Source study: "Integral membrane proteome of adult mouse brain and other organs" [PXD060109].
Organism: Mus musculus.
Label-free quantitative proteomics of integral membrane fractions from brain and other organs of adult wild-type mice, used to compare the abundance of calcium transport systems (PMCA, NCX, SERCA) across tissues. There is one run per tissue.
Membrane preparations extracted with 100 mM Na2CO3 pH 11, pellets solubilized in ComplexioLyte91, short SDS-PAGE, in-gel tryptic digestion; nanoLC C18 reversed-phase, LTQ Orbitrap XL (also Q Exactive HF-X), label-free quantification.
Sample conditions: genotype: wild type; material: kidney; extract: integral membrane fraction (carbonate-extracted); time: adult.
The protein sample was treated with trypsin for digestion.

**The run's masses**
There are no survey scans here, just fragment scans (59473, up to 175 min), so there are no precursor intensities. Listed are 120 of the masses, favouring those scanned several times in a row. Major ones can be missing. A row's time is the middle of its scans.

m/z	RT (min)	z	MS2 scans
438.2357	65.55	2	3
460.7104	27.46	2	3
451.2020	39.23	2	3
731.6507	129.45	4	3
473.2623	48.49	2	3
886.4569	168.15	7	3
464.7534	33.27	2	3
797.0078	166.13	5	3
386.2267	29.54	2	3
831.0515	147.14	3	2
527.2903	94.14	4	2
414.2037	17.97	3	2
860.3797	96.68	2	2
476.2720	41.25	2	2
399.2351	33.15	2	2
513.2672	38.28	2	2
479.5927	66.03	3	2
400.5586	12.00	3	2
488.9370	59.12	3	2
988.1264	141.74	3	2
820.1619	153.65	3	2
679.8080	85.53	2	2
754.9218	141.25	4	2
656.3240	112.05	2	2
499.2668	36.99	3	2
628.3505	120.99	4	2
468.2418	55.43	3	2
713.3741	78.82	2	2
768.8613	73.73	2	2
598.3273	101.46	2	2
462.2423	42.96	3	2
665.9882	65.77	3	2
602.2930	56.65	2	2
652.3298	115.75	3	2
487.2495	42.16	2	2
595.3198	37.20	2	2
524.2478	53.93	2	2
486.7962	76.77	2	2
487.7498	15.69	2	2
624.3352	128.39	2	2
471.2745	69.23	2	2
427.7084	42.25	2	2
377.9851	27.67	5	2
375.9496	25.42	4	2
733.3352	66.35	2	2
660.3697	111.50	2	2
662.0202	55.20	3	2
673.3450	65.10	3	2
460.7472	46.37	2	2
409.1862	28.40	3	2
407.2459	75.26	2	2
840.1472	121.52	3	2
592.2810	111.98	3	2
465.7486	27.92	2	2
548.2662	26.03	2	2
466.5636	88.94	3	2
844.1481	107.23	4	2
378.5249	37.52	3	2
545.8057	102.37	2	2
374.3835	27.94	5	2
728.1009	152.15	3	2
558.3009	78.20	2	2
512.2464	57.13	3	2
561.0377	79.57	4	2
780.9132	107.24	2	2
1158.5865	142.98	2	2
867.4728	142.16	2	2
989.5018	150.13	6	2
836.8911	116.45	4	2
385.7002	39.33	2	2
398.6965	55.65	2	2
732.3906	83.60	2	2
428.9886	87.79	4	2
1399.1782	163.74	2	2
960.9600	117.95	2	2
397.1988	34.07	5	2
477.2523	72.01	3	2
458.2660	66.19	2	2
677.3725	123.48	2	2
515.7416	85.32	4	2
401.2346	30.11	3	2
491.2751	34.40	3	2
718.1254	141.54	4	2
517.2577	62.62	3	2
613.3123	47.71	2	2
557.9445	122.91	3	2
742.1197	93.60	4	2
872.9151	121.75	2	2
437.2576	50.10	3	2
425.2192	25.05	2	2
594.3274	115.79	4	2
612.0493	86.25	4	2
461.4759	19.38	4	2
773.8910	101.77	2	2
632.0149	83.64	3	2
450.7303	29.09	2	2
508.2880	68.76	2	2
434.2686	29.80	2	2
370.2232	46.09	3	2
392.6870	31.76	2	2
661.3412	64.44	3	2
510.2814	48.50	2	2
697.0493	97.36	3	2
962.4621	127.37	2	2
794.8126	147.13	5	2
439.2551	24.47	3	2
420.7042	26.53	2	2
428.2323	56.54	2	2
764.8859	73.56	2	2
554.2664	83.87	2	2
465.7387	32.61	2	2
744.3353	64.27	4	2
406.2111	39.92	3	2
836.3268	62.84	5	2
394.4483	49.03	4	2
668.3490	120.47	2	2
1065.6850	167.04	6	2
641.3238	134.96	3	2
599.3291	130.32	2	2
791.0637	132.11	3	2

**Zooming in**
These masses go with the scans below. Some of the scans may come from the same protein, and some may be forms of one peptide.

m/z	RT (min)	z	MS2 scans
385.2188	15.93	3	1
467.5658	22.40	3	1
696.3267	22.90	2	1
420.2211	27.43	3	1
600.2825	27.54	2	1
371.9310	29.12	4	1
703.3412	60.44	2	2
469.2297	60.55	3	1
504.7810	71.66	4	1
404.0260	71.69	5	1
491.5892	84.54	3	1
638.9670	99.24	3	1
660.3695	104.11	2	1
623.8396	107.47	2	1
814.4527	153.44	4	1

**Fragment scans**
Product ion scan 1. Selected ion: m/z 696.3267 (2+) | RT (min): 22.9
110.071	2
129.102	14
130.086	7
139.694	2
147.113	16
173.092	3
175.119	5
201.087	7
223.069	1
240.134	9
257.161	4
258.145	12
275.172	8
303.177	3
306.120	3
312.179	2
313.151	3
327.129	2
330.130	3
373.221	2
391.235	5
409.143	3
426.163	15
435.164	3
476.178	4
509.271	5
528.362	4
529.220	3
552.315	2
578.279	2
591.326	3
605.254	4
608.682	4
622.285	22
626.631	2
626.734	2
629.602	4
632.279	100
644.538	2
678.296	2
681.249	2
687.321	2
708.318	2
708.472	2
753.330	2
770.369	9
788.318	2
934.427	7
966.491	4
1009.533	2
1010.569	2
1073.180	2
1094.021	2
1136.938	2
Match: AEEKPSQPVC(triox)QK (prob. 0.90)
Source protein: Transducin beta-like protein 2 (Tbl2, Q9R099)
Explained peaks: 129.102 (y1-H2O); 130.086 (y1-NH3); 147.113 (y1); 173.092 (a2); 201.087 (b2); 257.161 (y2-H2O); 258.145 (y2-NH3); 275.172 (y2); 313.151 (internal PSQ); 330.130 (b3); 409.143 (y3-NH3); 426.163 (y3); 476.178 (internal QPVC(triox)); 509.271 (internal PSQPV); 605.254 (y5-NH3); 622.285 (y5); 687.321 (precursor-H2O^2); 770.369 (b7); 934.427 (y8); 966.491 (b9)

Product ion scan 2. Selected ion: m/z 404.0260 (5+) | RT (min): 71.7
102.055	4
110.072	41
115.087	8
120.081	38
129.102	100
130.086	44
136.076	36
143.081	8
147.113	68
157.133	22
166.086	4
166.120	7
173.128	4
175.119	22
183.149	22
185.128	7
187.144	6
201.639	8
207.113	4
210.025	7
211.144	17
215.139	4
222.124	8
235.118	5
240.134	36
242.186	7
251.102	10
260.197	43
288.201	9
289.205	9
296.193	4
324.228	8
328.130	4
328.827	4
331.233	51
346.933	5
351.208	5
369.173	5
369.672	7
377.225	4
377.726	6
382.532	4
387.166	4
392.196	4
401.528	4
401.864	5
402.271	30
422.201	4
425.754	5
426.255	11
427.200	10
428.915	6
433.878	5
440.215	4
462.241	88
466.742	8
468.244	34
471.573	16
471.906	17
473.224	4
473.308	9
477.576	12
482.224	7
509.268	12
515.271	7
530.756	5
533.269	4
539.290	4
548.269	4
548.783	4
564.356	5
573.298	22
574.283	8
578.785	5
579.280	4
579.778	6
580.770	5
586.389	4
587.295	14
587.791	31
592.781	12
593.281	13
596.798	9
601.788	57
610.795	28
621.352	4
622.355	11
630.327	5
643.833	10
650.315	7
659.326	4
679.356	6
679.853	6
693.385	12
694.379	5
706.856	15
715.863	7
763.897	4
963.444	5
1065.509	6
Match: EKPQQHSFTHPLLAAALK (prob. 0.90)
Source protein: Transducin beta-like protein 2 (Tbl2, Q9R099)
Explained peaks: 102.055 (a1); 110.072 (imm. H); 120.081 (imm. F); 129.102 (y1-H2O); 130.086 (y1-NH3); 147.113 (y1); 166.120 (y3^2); 201.639 (y4^2); 240.134 (b2-H2O); 242.186 (y2-H2O); 260.197 (y2); 324.228 (internal PLL); 331.233 (y3); 402.271 (y4); 473.308 (y5); 477.576 (b12^3); 515.271 (b13^3); 586.389 (y6); 601.788 (b10-H2O^2); 610.795 (b10^2); 650.315 (b11-H2O^2); 659.326 (b11^2); 706.856 (b12-H2O^2); 715.863 (b12^2); 763.897 (b13-NH3^2); 1065.509 (b9-H2O)

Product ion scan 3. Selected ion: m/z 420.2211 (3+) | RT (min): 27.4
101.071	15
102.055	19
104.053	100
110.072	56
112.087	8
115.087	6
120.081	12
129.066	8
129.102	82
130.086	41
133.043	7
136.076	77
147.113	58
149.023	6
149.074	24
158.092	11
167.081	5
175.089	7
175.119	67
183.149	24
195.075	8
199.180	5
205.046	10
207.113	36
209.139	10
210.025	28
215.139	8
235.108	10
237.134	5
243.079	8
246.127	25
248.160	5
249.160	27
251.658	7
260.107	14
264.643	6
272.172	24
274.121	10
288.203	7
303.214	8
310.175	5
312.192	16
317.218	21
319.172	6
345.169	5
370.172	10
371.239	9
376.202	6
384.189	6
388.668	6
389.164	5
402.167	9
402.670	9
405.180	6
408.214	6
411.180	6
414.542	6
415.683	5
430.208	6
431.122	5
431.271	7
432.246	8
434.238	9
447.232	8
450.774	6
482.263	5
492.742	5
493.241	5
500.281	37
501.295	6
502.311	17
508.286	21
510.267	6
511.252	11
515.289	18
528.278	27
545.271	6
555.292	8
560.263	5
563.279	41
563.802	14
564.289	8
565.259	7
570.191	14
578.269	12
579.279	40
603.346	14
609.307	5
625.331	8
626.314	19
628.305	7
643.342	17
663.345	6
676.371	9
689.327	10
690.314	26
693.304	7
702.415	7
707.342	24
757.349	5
Match: (fo)-SQDRLEAQKR (prob. 0.35)
Source protein: Nucleobindin-1 (Nucb1, Q02819), if the peptide is right
Explained peaks: 101.071 (imm. Q); 102.055 (imm. E); 112.087 (imm. R-NH3); 158.092 (y1-NH3); 175.119 (y1); 251.658 (y4^2); 303.214 (y2); 370.172 (b6-H2O^2); 414.542 (precursor-NH3^3); 431.271 (y3); 450.774 (y7^2); 502.311 (y4); 508.286 (y8^2); 563.802 (y9-NH3^2); 628.305 (b5); 757.349 (b6)

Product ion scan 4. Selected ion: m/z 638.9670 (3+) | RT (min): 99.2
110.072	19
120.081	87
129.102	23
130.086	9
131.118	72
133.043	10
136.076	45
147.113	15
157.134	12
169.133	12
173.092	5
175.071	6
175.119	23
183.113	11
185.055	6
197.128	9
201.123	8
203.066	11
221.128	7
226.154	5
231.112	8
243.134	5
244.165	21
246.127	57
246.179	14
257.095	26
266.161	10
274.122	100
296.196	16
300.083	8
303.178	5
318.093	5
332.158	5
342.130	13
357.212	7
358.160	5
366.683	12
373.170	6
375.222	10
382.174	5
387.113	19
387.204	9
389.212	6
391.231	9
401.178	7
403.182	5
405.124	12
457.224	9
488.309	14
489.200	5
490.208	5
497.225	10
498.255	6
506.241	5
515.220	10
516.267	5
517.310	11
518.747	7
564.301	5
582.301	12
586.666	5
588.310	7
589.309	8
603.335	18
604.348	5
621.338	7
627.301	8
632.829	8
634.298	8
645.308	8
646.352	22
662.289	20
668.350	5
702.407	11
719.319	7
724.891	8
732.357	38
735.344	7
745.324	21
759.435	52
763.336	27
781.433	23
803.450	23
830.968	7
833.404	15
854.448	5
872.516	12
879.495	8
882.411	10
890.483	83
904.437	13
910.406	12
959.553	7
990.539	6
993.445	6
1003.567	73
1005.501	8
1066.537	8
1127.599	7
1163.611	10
Match: REDGGFTFTATPEDFPK (prob. 0.99)
Source protein: Transducin beta-like protein 2 (Tbl2, Q9R099)
Explained peaks: 120.081 (imm. F); 129.102 (y1-H2O); 130.086 (y1-NH3); 147.113 (y1); 226.154 (y2-H2O); 244.165 (y2); 342.130 (internal PED); 366.683 (y6^2); 373.170 (b7-H2O^2); 382.174 (b7^2); 391.231 (y3); 401.178 (b3); 489.200 (internal PEDF); 497.225 (b9-H2O^2); 515.220 (b5); 627.301 (y11^2); 634.298 (a6); 662.289 (b6); 732.357 (y6); 735.344 (a7); 745.324 (b7-H2O); 763.336 (b7); 833.404 (y7); 882.411 (a8); 904.437 (y8); 910.406 (b8); 993.445 (b9-H2O)
Probably mixed in: DSDSILETLQR/2 at m/z 638.82, with 175.119 (y1); 203.066 (b2); 303.178 (y2); 318.093 (b3); 405.124 (b4); 517.310 (y4); 646.352 (y5); 759.435 (y6); 872.516 (y7); 959.553 (y8)

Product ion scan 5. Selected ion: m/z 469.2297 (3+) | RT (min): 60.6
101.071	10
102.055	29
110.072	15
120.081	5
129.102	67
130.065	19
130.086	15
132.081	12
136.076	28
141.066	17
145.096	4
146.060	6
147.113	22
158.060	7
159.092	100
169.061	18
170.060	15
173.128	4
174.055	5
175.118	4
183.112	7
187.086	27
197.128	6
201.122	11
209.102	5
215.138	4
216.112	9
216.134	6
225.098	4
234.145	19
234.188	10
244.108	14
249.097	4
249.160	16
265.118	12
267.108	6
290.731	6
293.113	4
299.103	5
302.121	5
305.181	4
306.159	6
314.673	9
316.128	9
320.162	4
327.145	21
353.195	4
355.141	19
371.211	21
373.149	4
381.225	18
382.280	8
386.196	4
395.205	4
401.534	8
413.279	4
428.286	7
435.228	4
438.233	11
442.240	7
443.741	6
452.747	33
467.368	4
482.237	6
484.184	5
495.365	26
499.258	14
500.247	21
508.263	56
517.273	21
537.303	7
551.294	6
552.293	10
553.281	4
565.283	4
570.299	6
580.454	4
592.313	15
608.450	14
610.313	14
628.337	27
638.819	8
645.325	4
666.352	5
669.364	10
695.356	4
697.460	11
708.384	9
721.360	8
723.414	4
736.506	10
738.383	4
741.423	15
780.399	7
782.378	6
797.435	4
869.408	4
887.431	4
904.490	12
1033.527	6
Match: EGWEYLKEHSK (prob. 0.99)
Source protein: MICOS complex subunit MIC13 (Micos13, Q8R404)
Explained peaks: 102.055 (a1); 110.072 (imm. H); 129.102 (y1-H2O); 130.086 (y1-NH3); 136.076 (imm. Y); 147.113 (y1); 159.092 (imm. W); 169.061 (b2-H2O); 216.112 (internal GW-CO); 216.134 (y2-H2O); 225.098 (internal HS); 234.145 (y2); 244.108 (internal GW); 249.097 (internal EH-H2O); 265.118 (internal EY-CO); 267.108 (internal EH); 293.113 (internal EY); 306.159 (y5-NH3^2); 314.673 (y5^2); 316.128 (internal WE); 353.195 (y3-H2O); 355.141 (b3-H2O); 371.211 (y6^2); 373.149 (b3); 395.205 (internal KEH); 443.741 (y7-H2O^2); 452.747 (y7^2); 482.237 (y4-H2O); 484.184 (b4-H2O); 500.247 (y4); 508.263 (y8-H2O^2); 517.273 (y8^2); 610.313 (y9^2); 628.337 (y5); 638.819 (y10^2); 723.414 (y6-H2O); 741.423 (y6); 904.490 (y7); 1033.527 (y8)

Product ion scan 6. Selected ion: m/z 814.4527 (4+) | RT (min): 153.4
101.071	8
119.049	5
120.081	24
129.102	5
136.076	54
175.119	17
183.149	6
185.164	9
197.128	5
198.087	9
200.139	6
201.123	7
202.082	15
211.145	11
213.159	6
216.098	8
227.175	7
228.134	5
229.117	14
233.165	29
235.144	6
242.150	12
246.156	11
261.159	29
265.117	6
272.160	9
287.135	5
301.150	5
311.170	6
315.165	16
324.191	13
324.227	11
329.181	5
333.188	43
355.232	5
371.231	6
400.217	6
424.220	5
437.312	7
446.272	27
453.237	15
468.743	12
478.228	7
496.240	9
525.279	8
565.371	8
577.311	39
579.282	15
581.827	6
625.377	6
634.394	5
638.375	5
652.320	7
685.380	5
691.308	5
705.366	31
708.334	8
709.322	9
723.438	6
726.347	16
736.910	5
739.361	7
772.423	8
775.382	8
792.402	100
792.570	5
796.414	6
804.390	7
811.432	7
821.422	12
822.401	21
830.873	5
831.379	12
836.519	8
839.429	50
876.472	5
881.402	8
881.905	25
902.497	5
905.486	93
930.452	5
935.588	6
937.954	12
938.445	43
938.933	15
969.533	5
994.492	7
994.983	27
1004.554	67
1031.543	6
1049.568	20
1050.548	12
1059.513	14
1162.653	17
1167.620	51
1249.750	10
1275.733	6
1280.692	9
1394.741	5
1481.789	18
Match: LFYTSNIPIILQSALVSNLYVISQMLSAR (prob. 0.99)
Source protein: Protein transport protein Sec61 subunit alpha isoform 1 (Sec61a1, P61620)
Explained peaks: 101.071 (imm. Q); 120.081 (imm. F); 136.076 (imm. Y); 175.119 (y1); 183.149 (internal IP-CO); 185.164 (internal LV-CO); 198.087 (internal QS-H2O); 200.139 (internal NI-CO); 201.123 (internal IS); 202.082 (internal SN); 211.145 (internal IP); 213.159 (internal LV); 216.098 (internal QS); 227.175 (internal II); 228.134 (internal NI); 233.165 (a2); 242.150 (internal LQ); 246.156 (y2); 261.159 (b2); 265.117 (internal YT); 272.160 (internal SAL); 287.135 (internal QSA); 301.150 (internal VSN); 311.170 (internal LQS-H2O); 315.165 (internal SNI); 324.227 (internal IPI); 329.181 (internal LQS); 333.188 (y3); 355.232 (internal ILQ); 371.231 (internal SALV); 400.217 (internal LQSA); 424.220 (b3); 437.312 (internal IPII); 446.272 (y4); 478.228 (internal SNLY); 565.371 (internal PIILQ); 577.311 (y5); 705.366 (y6); 708.334 (b6-H2O); 709.322 (b6-NH3); 726.347 (b6); 775.382 (y7-NH3); 792.402 (y7); 811.432 (a7); 821.422 (b7-H2O); 822.401 (b7-NH3); 839.429 (b7); 905.486 (y8); 1004.554 (y9); 1031.543 (b9-H2O); 1049.568 (b9); 1162.653 (b10); 1167.620 (y10); 1275.733 (b11); 1280.692 (y11); 1394.741 (y12); 1481.789 (y13)

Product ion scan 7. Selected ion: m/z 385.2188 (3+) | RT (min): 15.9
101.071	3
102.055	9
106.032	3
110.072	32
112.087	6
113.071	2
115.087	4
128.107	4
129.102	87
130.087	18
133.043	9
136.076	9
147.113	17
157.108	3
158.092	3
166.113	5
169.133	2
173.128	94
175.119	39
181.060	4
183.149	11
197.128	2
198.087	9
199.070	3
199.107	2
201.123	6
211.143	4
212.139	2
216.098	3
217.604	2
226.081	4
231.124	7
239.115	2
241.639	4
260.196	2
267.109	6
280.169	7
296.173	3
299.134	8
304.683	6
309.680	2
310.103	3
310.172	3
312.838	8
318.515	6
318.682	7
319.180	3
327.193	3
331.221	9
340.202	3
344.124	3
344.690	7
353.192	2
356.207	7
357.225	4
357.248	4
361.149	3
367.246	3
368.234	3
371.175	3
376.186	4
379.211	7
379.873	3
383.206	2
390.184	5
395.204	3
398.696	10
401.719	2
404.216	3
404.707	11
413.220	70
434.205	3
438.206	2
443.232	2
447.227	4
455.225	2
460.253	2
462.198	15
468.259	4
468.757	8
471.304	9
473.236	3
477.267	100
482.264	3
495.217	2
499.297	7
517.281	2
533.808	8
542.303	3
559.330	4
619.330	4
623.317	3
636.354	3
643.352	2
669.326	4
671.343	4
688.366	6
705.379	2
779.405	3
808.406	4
Match: SIKHEVERR (prob. 0.99)
Source protein: Mitochondrial disaggregase (Clpb, Q60649)
Explained peaks: 102.055 (imm. E); 110.072 (imm. H); 112.087 (imm. R-NH3); 157.108 (y1-H2O); 158.092 (y1-NH3); 166.113 (y2^2); 173.128 (a2); 175.119 (y1); 201.123 (b2); 239.115 (internal HE-CO); 267.109 (internal HE); 280.169 (y4^2); 318.515 (y7^3); 331.221 (y2); 344.690 (y5^2); 356.207 (y8^3); 395.204 (internal KHE); 404.216 (y6-H2O^2); 404.707 (y6-NH3^2); 413.220 (y6^2); 443.232 (y3-NH3); 468.259 (y7-H2O^2); 468.757 (y7-NH3^2); 477.267 (y7^2); 495.217 (internal HEVE); 533.808 (y8^2); 542.303 (y4-NH3); 559.330 (y4); 671.343 (y5-NH3); 688.366 (y5); 808.406 (y6-NH3)
Probably mixed in: KRVDHC(cam)PIK/3 at m/z 384.88, with 147.113 (y1); 260.196 (y2); 357.248 (y3); 499.297 (b4); 517.281 (y4); 636.354 (b5)

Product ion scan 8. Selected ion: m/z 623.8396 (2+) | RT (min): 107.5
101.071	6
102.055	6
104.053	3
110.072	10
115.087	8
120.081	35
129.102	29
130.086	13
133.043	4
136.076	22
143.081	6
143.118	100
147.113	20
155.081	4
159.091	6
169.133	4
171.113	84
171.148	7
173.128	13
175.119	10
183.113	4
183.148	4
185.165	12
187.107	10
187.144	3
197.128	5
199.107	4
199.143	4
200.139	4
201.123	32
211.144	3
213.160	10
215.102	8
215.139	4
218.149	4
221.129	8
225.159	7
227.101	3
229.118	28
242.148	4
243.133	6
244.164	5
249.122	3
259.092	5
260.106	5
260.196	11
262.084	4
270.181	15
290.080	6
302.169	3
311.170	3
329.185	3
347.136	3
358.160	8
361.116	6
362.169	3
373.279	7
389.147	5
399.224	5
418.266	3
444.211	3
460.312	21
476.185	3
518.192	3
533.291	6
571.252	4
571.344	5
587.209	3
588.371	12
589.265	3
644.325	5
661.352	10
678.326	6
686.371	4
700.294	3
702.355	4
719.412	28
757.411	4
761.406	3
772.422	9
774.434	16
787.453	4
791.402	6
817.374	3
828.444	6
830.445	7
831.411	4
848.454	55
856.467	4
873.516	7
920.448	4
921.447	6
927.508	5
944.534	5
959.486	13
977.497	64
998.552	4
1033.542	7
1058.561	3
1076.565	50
Match: AVVEEMQSLLK (prob. 0.99)
Source protein: Transducin beta-like protein 2 (Tbl2, Q9R099)
Explained peaks: 101.071 (imm. Q); 102.055 (imm. E); 104.053 (imm. M); 129.102 (y1-H2O); 130.086 (y1-NH3); 143.118 (a2); 147.113 (y1); 171.113 (b2); 171.148 (internal VV-CO); 173.128 (internal SL-CO); 183.113 (internal SL-H2O); 199.143 (internal VV); 201.123 (internal SL); 229.118 (internal VE); 259.092 (internal EE); 260.106 (internal MQ); 260.196 (y2); 270.181 (b3); 347.136 (internal MQS); 358.160 (internal VEE); 373.279 (y3); 389.147 (internal EMQ); 399.224 (b4); 460.312 (y4); 518.192 (internal EEMQ); 571.344 (y5-NH3); 588.371 (y5); 719.412 (y6); 830.445 (y7-H2O); 848.454 (y7); 959.486 (y8-H2O); 977.497 (y8); 1058.561 (y9-H2O); 1076.565 (y9)

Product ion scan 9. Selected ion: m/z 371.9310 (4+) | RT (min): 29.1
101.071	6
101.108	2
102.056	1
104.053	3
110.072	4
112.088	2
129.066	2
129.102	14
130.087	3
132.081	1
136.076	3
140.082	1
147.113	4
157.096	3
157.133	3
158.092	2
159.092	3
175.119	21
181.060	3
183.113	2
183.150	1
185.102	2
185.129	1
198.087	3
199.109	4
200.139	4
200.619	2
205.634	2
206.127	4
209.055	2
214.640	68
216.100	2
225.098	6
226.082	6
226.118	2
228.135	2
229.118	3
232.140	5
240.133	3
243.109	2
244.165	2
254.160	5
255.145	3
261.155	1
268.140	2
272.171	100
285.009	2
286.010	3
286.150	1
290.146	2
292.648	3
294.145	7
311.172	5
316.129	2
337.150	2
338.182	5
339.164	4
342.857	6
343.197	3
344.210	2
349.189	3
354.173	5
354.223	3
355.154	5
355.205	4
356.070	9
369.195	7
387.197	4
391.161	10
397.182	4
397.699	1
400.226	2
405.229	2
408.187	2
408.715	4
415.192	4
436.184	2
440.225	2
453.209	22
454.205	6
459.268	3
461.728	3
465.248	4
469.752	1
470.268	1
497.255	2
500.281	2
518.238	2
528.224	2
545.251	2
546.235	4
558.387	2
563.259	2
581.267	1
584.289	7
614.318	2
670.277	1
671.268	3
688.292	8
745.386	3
Match: EREMQNLSQHGR (prob. 0.99)
Source protein: Secretory carrier-associated membrane protein 1 (Scamp1, Q8K021)
Explained peaks: 101.071 (imm. Q); 102.056 (a1); 104.053 (imm. M); 110.072 (imm. H); 112.088 (imm. R-NH3); 158.092 (y1-NH3); 175.119 (y1); 185.102 (y3^2); 232.140 (y2); 268.140 (b2-H2O); 286.150 (b2); 292.648 (y5^2); 349.189 (y6^2); 369.195 (y3); 387.197 (a3); 397.182 (b3-H2O); 397.699 (y7-NH3^2); 415.192 (b3); 461.728 (y8-NH3^2); 497.255 (y4); 518.238 (a4); 528.224 (b4-H2O); 546.235 (b4); 584.289 (y5)

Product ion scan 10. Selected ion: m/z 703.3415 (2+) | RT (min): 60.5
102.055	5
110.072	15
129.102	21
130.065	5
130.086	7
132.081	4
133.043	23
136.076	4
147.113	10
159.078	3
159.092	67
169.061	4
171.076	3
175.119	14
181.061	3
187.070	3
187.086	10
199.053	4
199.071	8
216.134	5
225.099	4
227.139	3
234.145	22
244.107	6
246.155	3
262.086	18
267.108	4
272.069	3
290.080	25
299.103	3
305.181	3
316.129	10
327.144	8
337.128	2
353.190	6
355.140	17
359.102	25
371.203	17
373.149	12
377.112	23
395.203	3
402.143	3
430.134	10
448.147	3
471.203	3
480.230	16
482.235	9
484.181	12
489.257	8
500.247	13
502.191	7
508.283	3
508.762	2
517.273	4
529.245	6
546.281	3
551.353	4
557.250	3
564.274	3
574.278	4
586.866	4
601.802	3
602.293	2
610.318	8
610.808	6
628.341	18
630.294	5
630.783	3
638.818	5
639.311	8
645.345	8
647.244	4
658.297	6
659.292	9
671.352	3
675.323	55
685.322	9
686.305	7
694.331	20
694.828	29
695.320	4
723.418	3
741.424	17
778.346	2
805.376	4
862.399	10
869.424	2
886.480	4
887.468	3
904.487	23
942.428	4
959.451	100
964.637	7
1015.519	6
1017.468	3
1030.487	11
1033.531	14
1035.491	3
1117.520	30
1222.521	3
The same neutral mass as scan 5, in a different charge state and at about the same time. The peaks in common include that scan's y4, y5, y6, y7, y8, y8^2, y9^2 and y10^2.
Match: EGWEYLKEHSK (prob. 0.99)
Source protein: MICOS complex subunit MIC13 (Micos13, Q8R404)
Explained peaks: 102.055 (a1); 110.072 (imm. H); 129.102 (y1-H2O); 130.086 (y1-NH3); 136.076 (imm. Y); 147.113 (y1); 159.078 (a2); 159.092 (imm. W); 169.061 (b2-H2O); 187.070 (b2); 216.134 (y2-H2O); 225.099 (internal HS); 234.145 (y2); 244.107 (internal GW); 267.108 (internal EH); 316.129 (internal WE); 353.190 (y3-H2O); 355.140 (b3-H2O); 371.203 (y3); 373.149 (b3); 395.203 (internal KEH); 482.235 (y4-H2O); 484.181 (b4-H2O); 500.247 (y4); 502.191 (b4); 508.762 (y8-NH3^2); 517.273 (y8^2); 601.802 (y9-NH3^2); 610.318 (y9^2); 628.341 (y5); 630.294 (b10^2); 638.818 (y10^2); 647.244 (b5-H2O); 694.331 (precursor-H2O^2); 694.828 (precursor-NH3^2); 723.418 (y6-H2O); 741.424 (y6); 778.346 (b6); 886.480 (y7-H2O); 887.468 (y7-NH3); 904.487 (y7); 1015.519 (y8-H2O); 1017.468 (b8-H2O); 1033.531 (y8); 1035.491 (b8)

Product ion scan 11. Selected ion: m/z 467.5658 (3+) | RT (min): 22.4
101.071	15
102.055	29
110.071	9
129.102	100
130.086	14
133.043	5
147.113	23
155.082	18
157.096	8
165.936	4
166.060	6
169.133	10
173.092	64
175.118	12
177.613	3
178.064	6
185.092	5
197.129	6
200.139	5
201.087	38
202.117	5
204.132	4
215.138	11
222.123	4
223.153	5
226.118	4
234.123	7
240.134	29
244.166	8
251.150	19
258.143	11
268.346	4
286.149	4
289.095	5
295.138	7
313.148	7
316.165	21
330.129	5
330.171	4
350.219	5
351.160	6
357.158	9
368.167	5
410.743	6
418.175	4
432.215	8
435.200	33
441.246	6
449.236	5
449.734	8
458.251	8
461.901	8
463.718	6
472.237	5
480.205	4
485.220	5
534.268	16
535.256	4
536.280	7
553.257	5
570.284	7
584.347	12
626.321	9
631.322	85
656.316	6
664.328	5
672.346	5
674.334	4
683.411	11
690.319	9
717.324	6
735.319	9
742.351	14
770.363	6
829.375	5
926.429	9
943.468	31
Against scan 1, this peptide measures about 9.04 Da heavier. Recurring here: that scan's b2, b3, b7 and y1. Shifted by that mass: scan 1's y3 to 435.200, y5 to 631.322, y8 to 943.468.
Match: AEEKPSQPVC(cam)QK (prob. 0.99)
Source protein: Transducin beta-like protein 2 (Tbl2, Q9R099)
Explained peaks: 101.071 (imm. Q); 102.055 (imm. E); 129.102 (y1-H2O); 130.086 (y1-NH3); 133.043 (imm. C(cam)); 147.113 (y1); 157.096 (internal PS-CO); 169.133 (internal PV-CO); 173.092 (a2); 185.092 (internal PS); 197.129 (internal PV); 201.087 (b2); 226.118 (internal QP); 258.143 (y2-NH3); 289.095 (internal C(cam)Q); 313.148 (b6-NH3^2); 316.165 (y5^2); 330.129 (b3); 357.158 (internal PVC(cam)); 418.175 (y3-NH3); 435.200 (y3); 441.246 (internal KPSQ); 463.718 (y8-NH3^2); 472.237 (y8^2); 485.220 (internal QPVC(cam)); 534.268 (y4); 536.280 (y9^2); 631.322 (y5); 656.316 (y11-H2O^2); 742.351 (y6-NH3); 770.363 (b7); 829.375 (y7-NH3); 926.429 (y8-NH3); 943.468 (y8)

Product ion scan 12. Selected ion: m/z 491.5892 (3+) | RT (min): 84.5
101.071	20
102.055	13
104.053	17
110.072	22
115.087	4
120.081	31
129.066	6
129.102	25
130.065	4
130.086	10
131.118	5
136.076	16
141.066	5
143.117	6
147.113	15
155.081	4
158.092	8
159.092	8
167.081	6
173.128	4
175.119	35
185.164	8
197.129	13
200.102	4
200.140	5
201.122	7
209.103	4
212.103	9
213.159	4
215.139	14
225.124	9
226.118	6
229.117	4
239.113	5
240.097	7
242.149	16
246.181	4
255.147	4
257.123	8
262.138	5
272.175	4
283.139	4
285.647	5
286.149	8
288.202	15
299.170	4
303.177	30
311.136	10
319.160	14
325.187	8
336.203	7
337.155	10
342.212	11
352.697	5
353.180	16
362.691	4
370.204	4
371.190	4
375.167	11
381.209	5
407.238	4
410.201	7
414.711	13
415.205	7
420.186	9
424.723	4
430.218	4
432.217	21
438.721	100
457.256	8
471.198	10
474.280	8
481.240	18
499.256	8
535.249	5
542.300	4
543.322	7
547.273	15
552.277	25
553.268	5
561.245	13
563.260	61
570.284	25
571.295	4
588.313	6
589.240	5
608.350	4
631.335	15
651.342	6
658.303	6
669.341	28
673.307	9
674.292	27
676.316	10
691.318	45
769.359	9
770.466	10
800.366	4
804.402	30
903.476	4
Match: ELQQAVLQMEQR (prob. 0.99)
Source protein: Nucleobindin-1 (Nucb1, Q02819)
Explained peaks: 101.071 (imm. Q); 102.055 (a1); 104.053 (imm. M); 158.092 (y1-NH3); 175.119 (y1); 215.139 (a2); 225.124 (b2-H2O); 286.149 (y2-NH3); 299.170 (internal QAV); 303.177 (y2); 337.155 (y5-H2O^2); 353.180 (b3-H2O); 371.190 (b3); 432.217 (y3); 481.240 (b4-H2O); 499.256 (b4); 552.277 (b5-H2O); 553.268 (b5-NH3); 563.260 (y4); 570.284 (b5); 651.342 (b6-H2O); 673.307 (y5-H2O); 674.292 (y5-NH3); 691.318 (y5); 804.402 (y6); 903.476 (y7)
Probably mixed in: VVHAFDMEDLGDK/3 at m/z 492.57, with 147.113 (y1); 262.138 (y2); 319.160 (y3); 336.203 (b3); 407.238 (b4); 547.273 (y5); 676.316 (y6)

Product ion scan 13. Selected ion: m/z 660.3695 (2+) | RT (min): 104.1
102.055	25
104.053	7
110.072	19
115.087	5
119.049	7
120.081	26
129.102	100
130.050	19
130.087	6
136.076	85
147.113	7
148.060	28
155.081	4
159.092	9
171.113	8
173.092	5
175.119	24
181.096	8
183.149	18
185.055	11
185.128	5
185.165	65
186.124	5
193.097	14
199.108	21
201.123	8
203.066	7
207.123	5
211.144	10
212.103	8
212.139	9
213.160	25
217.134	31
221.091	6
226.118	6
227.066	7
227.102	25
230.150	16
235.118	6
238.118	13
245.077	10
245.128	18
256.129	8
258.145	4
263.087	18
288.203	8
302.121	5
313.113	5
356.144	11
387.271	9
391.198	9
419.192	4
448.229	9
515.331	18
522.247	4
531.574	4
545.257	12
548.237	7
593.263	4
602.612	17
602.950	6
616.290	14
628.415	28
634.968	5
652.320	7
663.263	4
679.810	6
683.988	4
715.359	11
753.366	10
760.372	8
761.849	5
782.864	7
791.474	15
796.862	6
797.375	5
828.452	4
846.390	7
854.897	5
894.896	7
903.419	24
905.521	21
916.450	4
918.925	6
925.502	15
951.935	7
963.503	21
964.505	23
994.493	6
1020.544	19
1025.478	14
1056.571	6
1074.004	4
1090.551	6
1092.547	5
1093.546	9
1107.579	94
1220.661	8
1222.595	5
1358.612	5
Match: VLSDNYLQVLR (prob. 0.99)
Source protein: Kelch domain-containing protein 7A (Klhdc7a, A2APT9)
Explained peaks: 136.076 (imm. Y); 175.119 (y1); 185.165 (a2); 213.160 (b2); 288.203 (y2); 387.271 (y3); 391.198 (internal NYL); 515.331 (y4); 628.415 (y5); 791.474 (y6); 905.521 (y7); 1020.544 (y8); 1090.551 (y9-NH3); 1107.579 (y9); 1220.661 (y10)

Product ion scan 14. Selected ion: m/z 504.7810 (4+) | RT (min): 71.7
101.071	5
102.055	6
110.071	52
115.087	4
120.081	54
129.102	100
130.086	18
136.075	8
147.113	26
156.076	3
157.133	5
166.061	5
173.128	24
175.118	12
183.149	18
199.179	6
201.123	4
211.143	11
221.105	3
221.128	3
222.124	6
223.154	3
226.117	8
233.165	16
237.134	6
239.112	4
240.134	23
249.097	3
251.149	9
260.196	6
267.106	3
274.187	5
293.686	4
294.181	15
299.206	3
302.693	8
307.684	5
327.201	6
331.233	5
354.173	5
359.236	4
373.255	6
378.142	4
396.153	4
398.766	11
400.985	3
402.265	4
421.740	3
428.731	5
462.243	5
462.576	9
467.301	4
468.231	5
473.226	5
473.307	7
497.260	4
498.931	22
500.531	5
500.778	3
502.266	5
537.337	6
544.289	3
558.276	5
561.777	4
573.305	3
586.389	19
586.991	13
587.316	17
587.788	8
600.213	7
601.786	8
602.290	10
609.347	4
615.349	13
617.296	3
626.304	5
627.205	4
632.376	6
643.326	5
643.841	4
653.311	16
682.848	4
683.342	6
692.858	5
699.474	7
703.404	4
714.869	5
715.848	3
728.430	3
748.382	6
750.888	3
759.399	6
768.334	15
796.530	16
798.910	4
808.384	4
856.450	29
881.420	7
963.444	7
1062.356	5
The same neutral mass as scan 2, at another charge and at about the same time. Shared peaks include that scan's y1, y2, y3, y4, y5 and y6.
Match: EKPQQHSFTHPLLAAALK (prob. 0.99)
Source protein: Transducin beta-like protein 2 (Tbl2, Q9R099)
Explained peaks: 101.071 (imm. Q); 102.055 (a1); 110.071 (imm. H); 120.081 (imm. F); 129.102 (y1-H2O); 130.086 (y1-NH3); 147.113 (y1); 240.134 (b2-H2O); 260.196 (y2); 327.201 (a3); 331.233 (y3); 398.766 (y8^2); 402.265 (y4); 467.301 (y9^2); 473.307 (y5); 500.531 (precursor-NH3^4); 500.778 (precursor-NH3^4 13C); 537.337 (internal PLLAAA); 586.389 (y6); 586.991 (y16^3); 601.786 (b10-H2O^2); 602.290 (b10-NH3^2); 699.474 (y7); 703.404 (y13^2); 748.382 (b6); 796.530 (y8); 798.910 (b14-H2O^2)

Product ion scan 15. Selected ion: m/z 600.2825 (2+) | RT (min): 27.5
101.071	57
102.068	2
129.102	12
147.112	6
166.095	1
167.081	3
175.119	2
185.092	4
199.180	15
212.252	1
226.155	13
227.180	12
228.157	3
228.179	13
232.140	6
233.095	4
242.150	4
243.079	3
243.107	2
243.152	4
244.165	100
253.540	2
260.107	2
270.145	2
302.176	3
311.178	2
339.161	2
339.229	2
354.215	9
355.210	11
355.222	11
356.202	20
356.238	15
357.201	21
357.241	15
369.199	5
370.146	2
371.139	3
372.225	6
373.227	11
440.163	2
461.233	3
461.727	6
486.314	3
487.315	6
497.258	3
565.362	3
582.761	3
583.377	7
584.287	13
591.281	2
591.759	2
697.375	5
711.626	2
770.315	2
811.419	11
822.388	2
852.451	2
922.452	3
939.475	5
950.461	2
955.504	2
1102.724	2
Against scan 9, the neutral mass is about 285.14 Da lighter. Shared peaks include scan 9's y1, y2, y3, y4 and y5.
Match: EMQNLSQHGR (prob. 0.99)
Source protein: Secretory carrier-associated membrane protein 1 (Scamp1, Q8K021)
Explained peaks: 101.071 (imm. Q); 175.119 (y1); 232.140 (y2); 233.095 (a2); 243.079 (b2-H2O); 369.199 (y3); 371.139 (b3-H2O); 461.233 (y8-H2O^2); 461.727 (y8-NH3^2); 497.258 (y4); 584.287 (y5); 591.281 (precursor-H2O^2); 697.375 (y6); 811.419 (y7); 922.452 (y8-NH3); 939.475 (y8)

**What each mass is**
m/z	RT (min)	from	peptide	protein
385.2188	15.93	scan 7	SIKHEVERR	Clpb
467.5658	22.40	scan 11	AEEKPSQPVC(cam)QK	Tbl2
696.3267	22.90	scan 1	AEEKPSQPVC(triox)QK	Tbl2
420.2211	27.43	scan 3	(fo)-SQDRLEAQKR (only a guess)	Nucb1, if the peptide is right
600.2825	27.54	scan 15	EMQNLSQHGR	Scamp1
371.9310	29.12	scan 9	EREMQNLSQHGR	Scamp1
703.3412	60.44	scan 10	EGWEYLKEHSK	Micos13
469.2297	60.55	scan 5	EGWEYLKEHSK	Micos13
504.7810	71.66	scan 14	EKPQQHSFTHPLLAAALK	Tbl2
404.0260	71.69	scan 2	EKPQQHSFTHPLLAAALK	Tbl2
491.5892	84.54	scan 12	ELQQAVLQMEQR	Nucb1
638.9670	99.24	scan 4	REDGGFTFTATPEDFPK	Tbl2
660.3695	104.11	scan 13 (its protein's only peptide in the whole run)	VLSDNYLQVLR	Klhdc7a (rests on one peptide)
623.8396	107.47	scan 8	AVVEEMQSLLK	Tbl2
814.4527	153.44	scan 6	LFYTSNIPIILQSALVSNLYVISQMLSAR	Sec61a1

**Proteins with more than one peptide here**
- Scans 1, 2, 4, 8, 11 and 14: 4 peptides of Transducin beta-like protein 2 (Tbl2, Q9R099). These scans cover residues 34-45, 66-83, 165-181 and 402-412 of its 442 residues.
- Scans 9 and 15: 2 peptides of Secretory carrier-associated membrane protein 1 (Scamp1, Q8K021). These scans cover residues 105-116 of its 338 residues.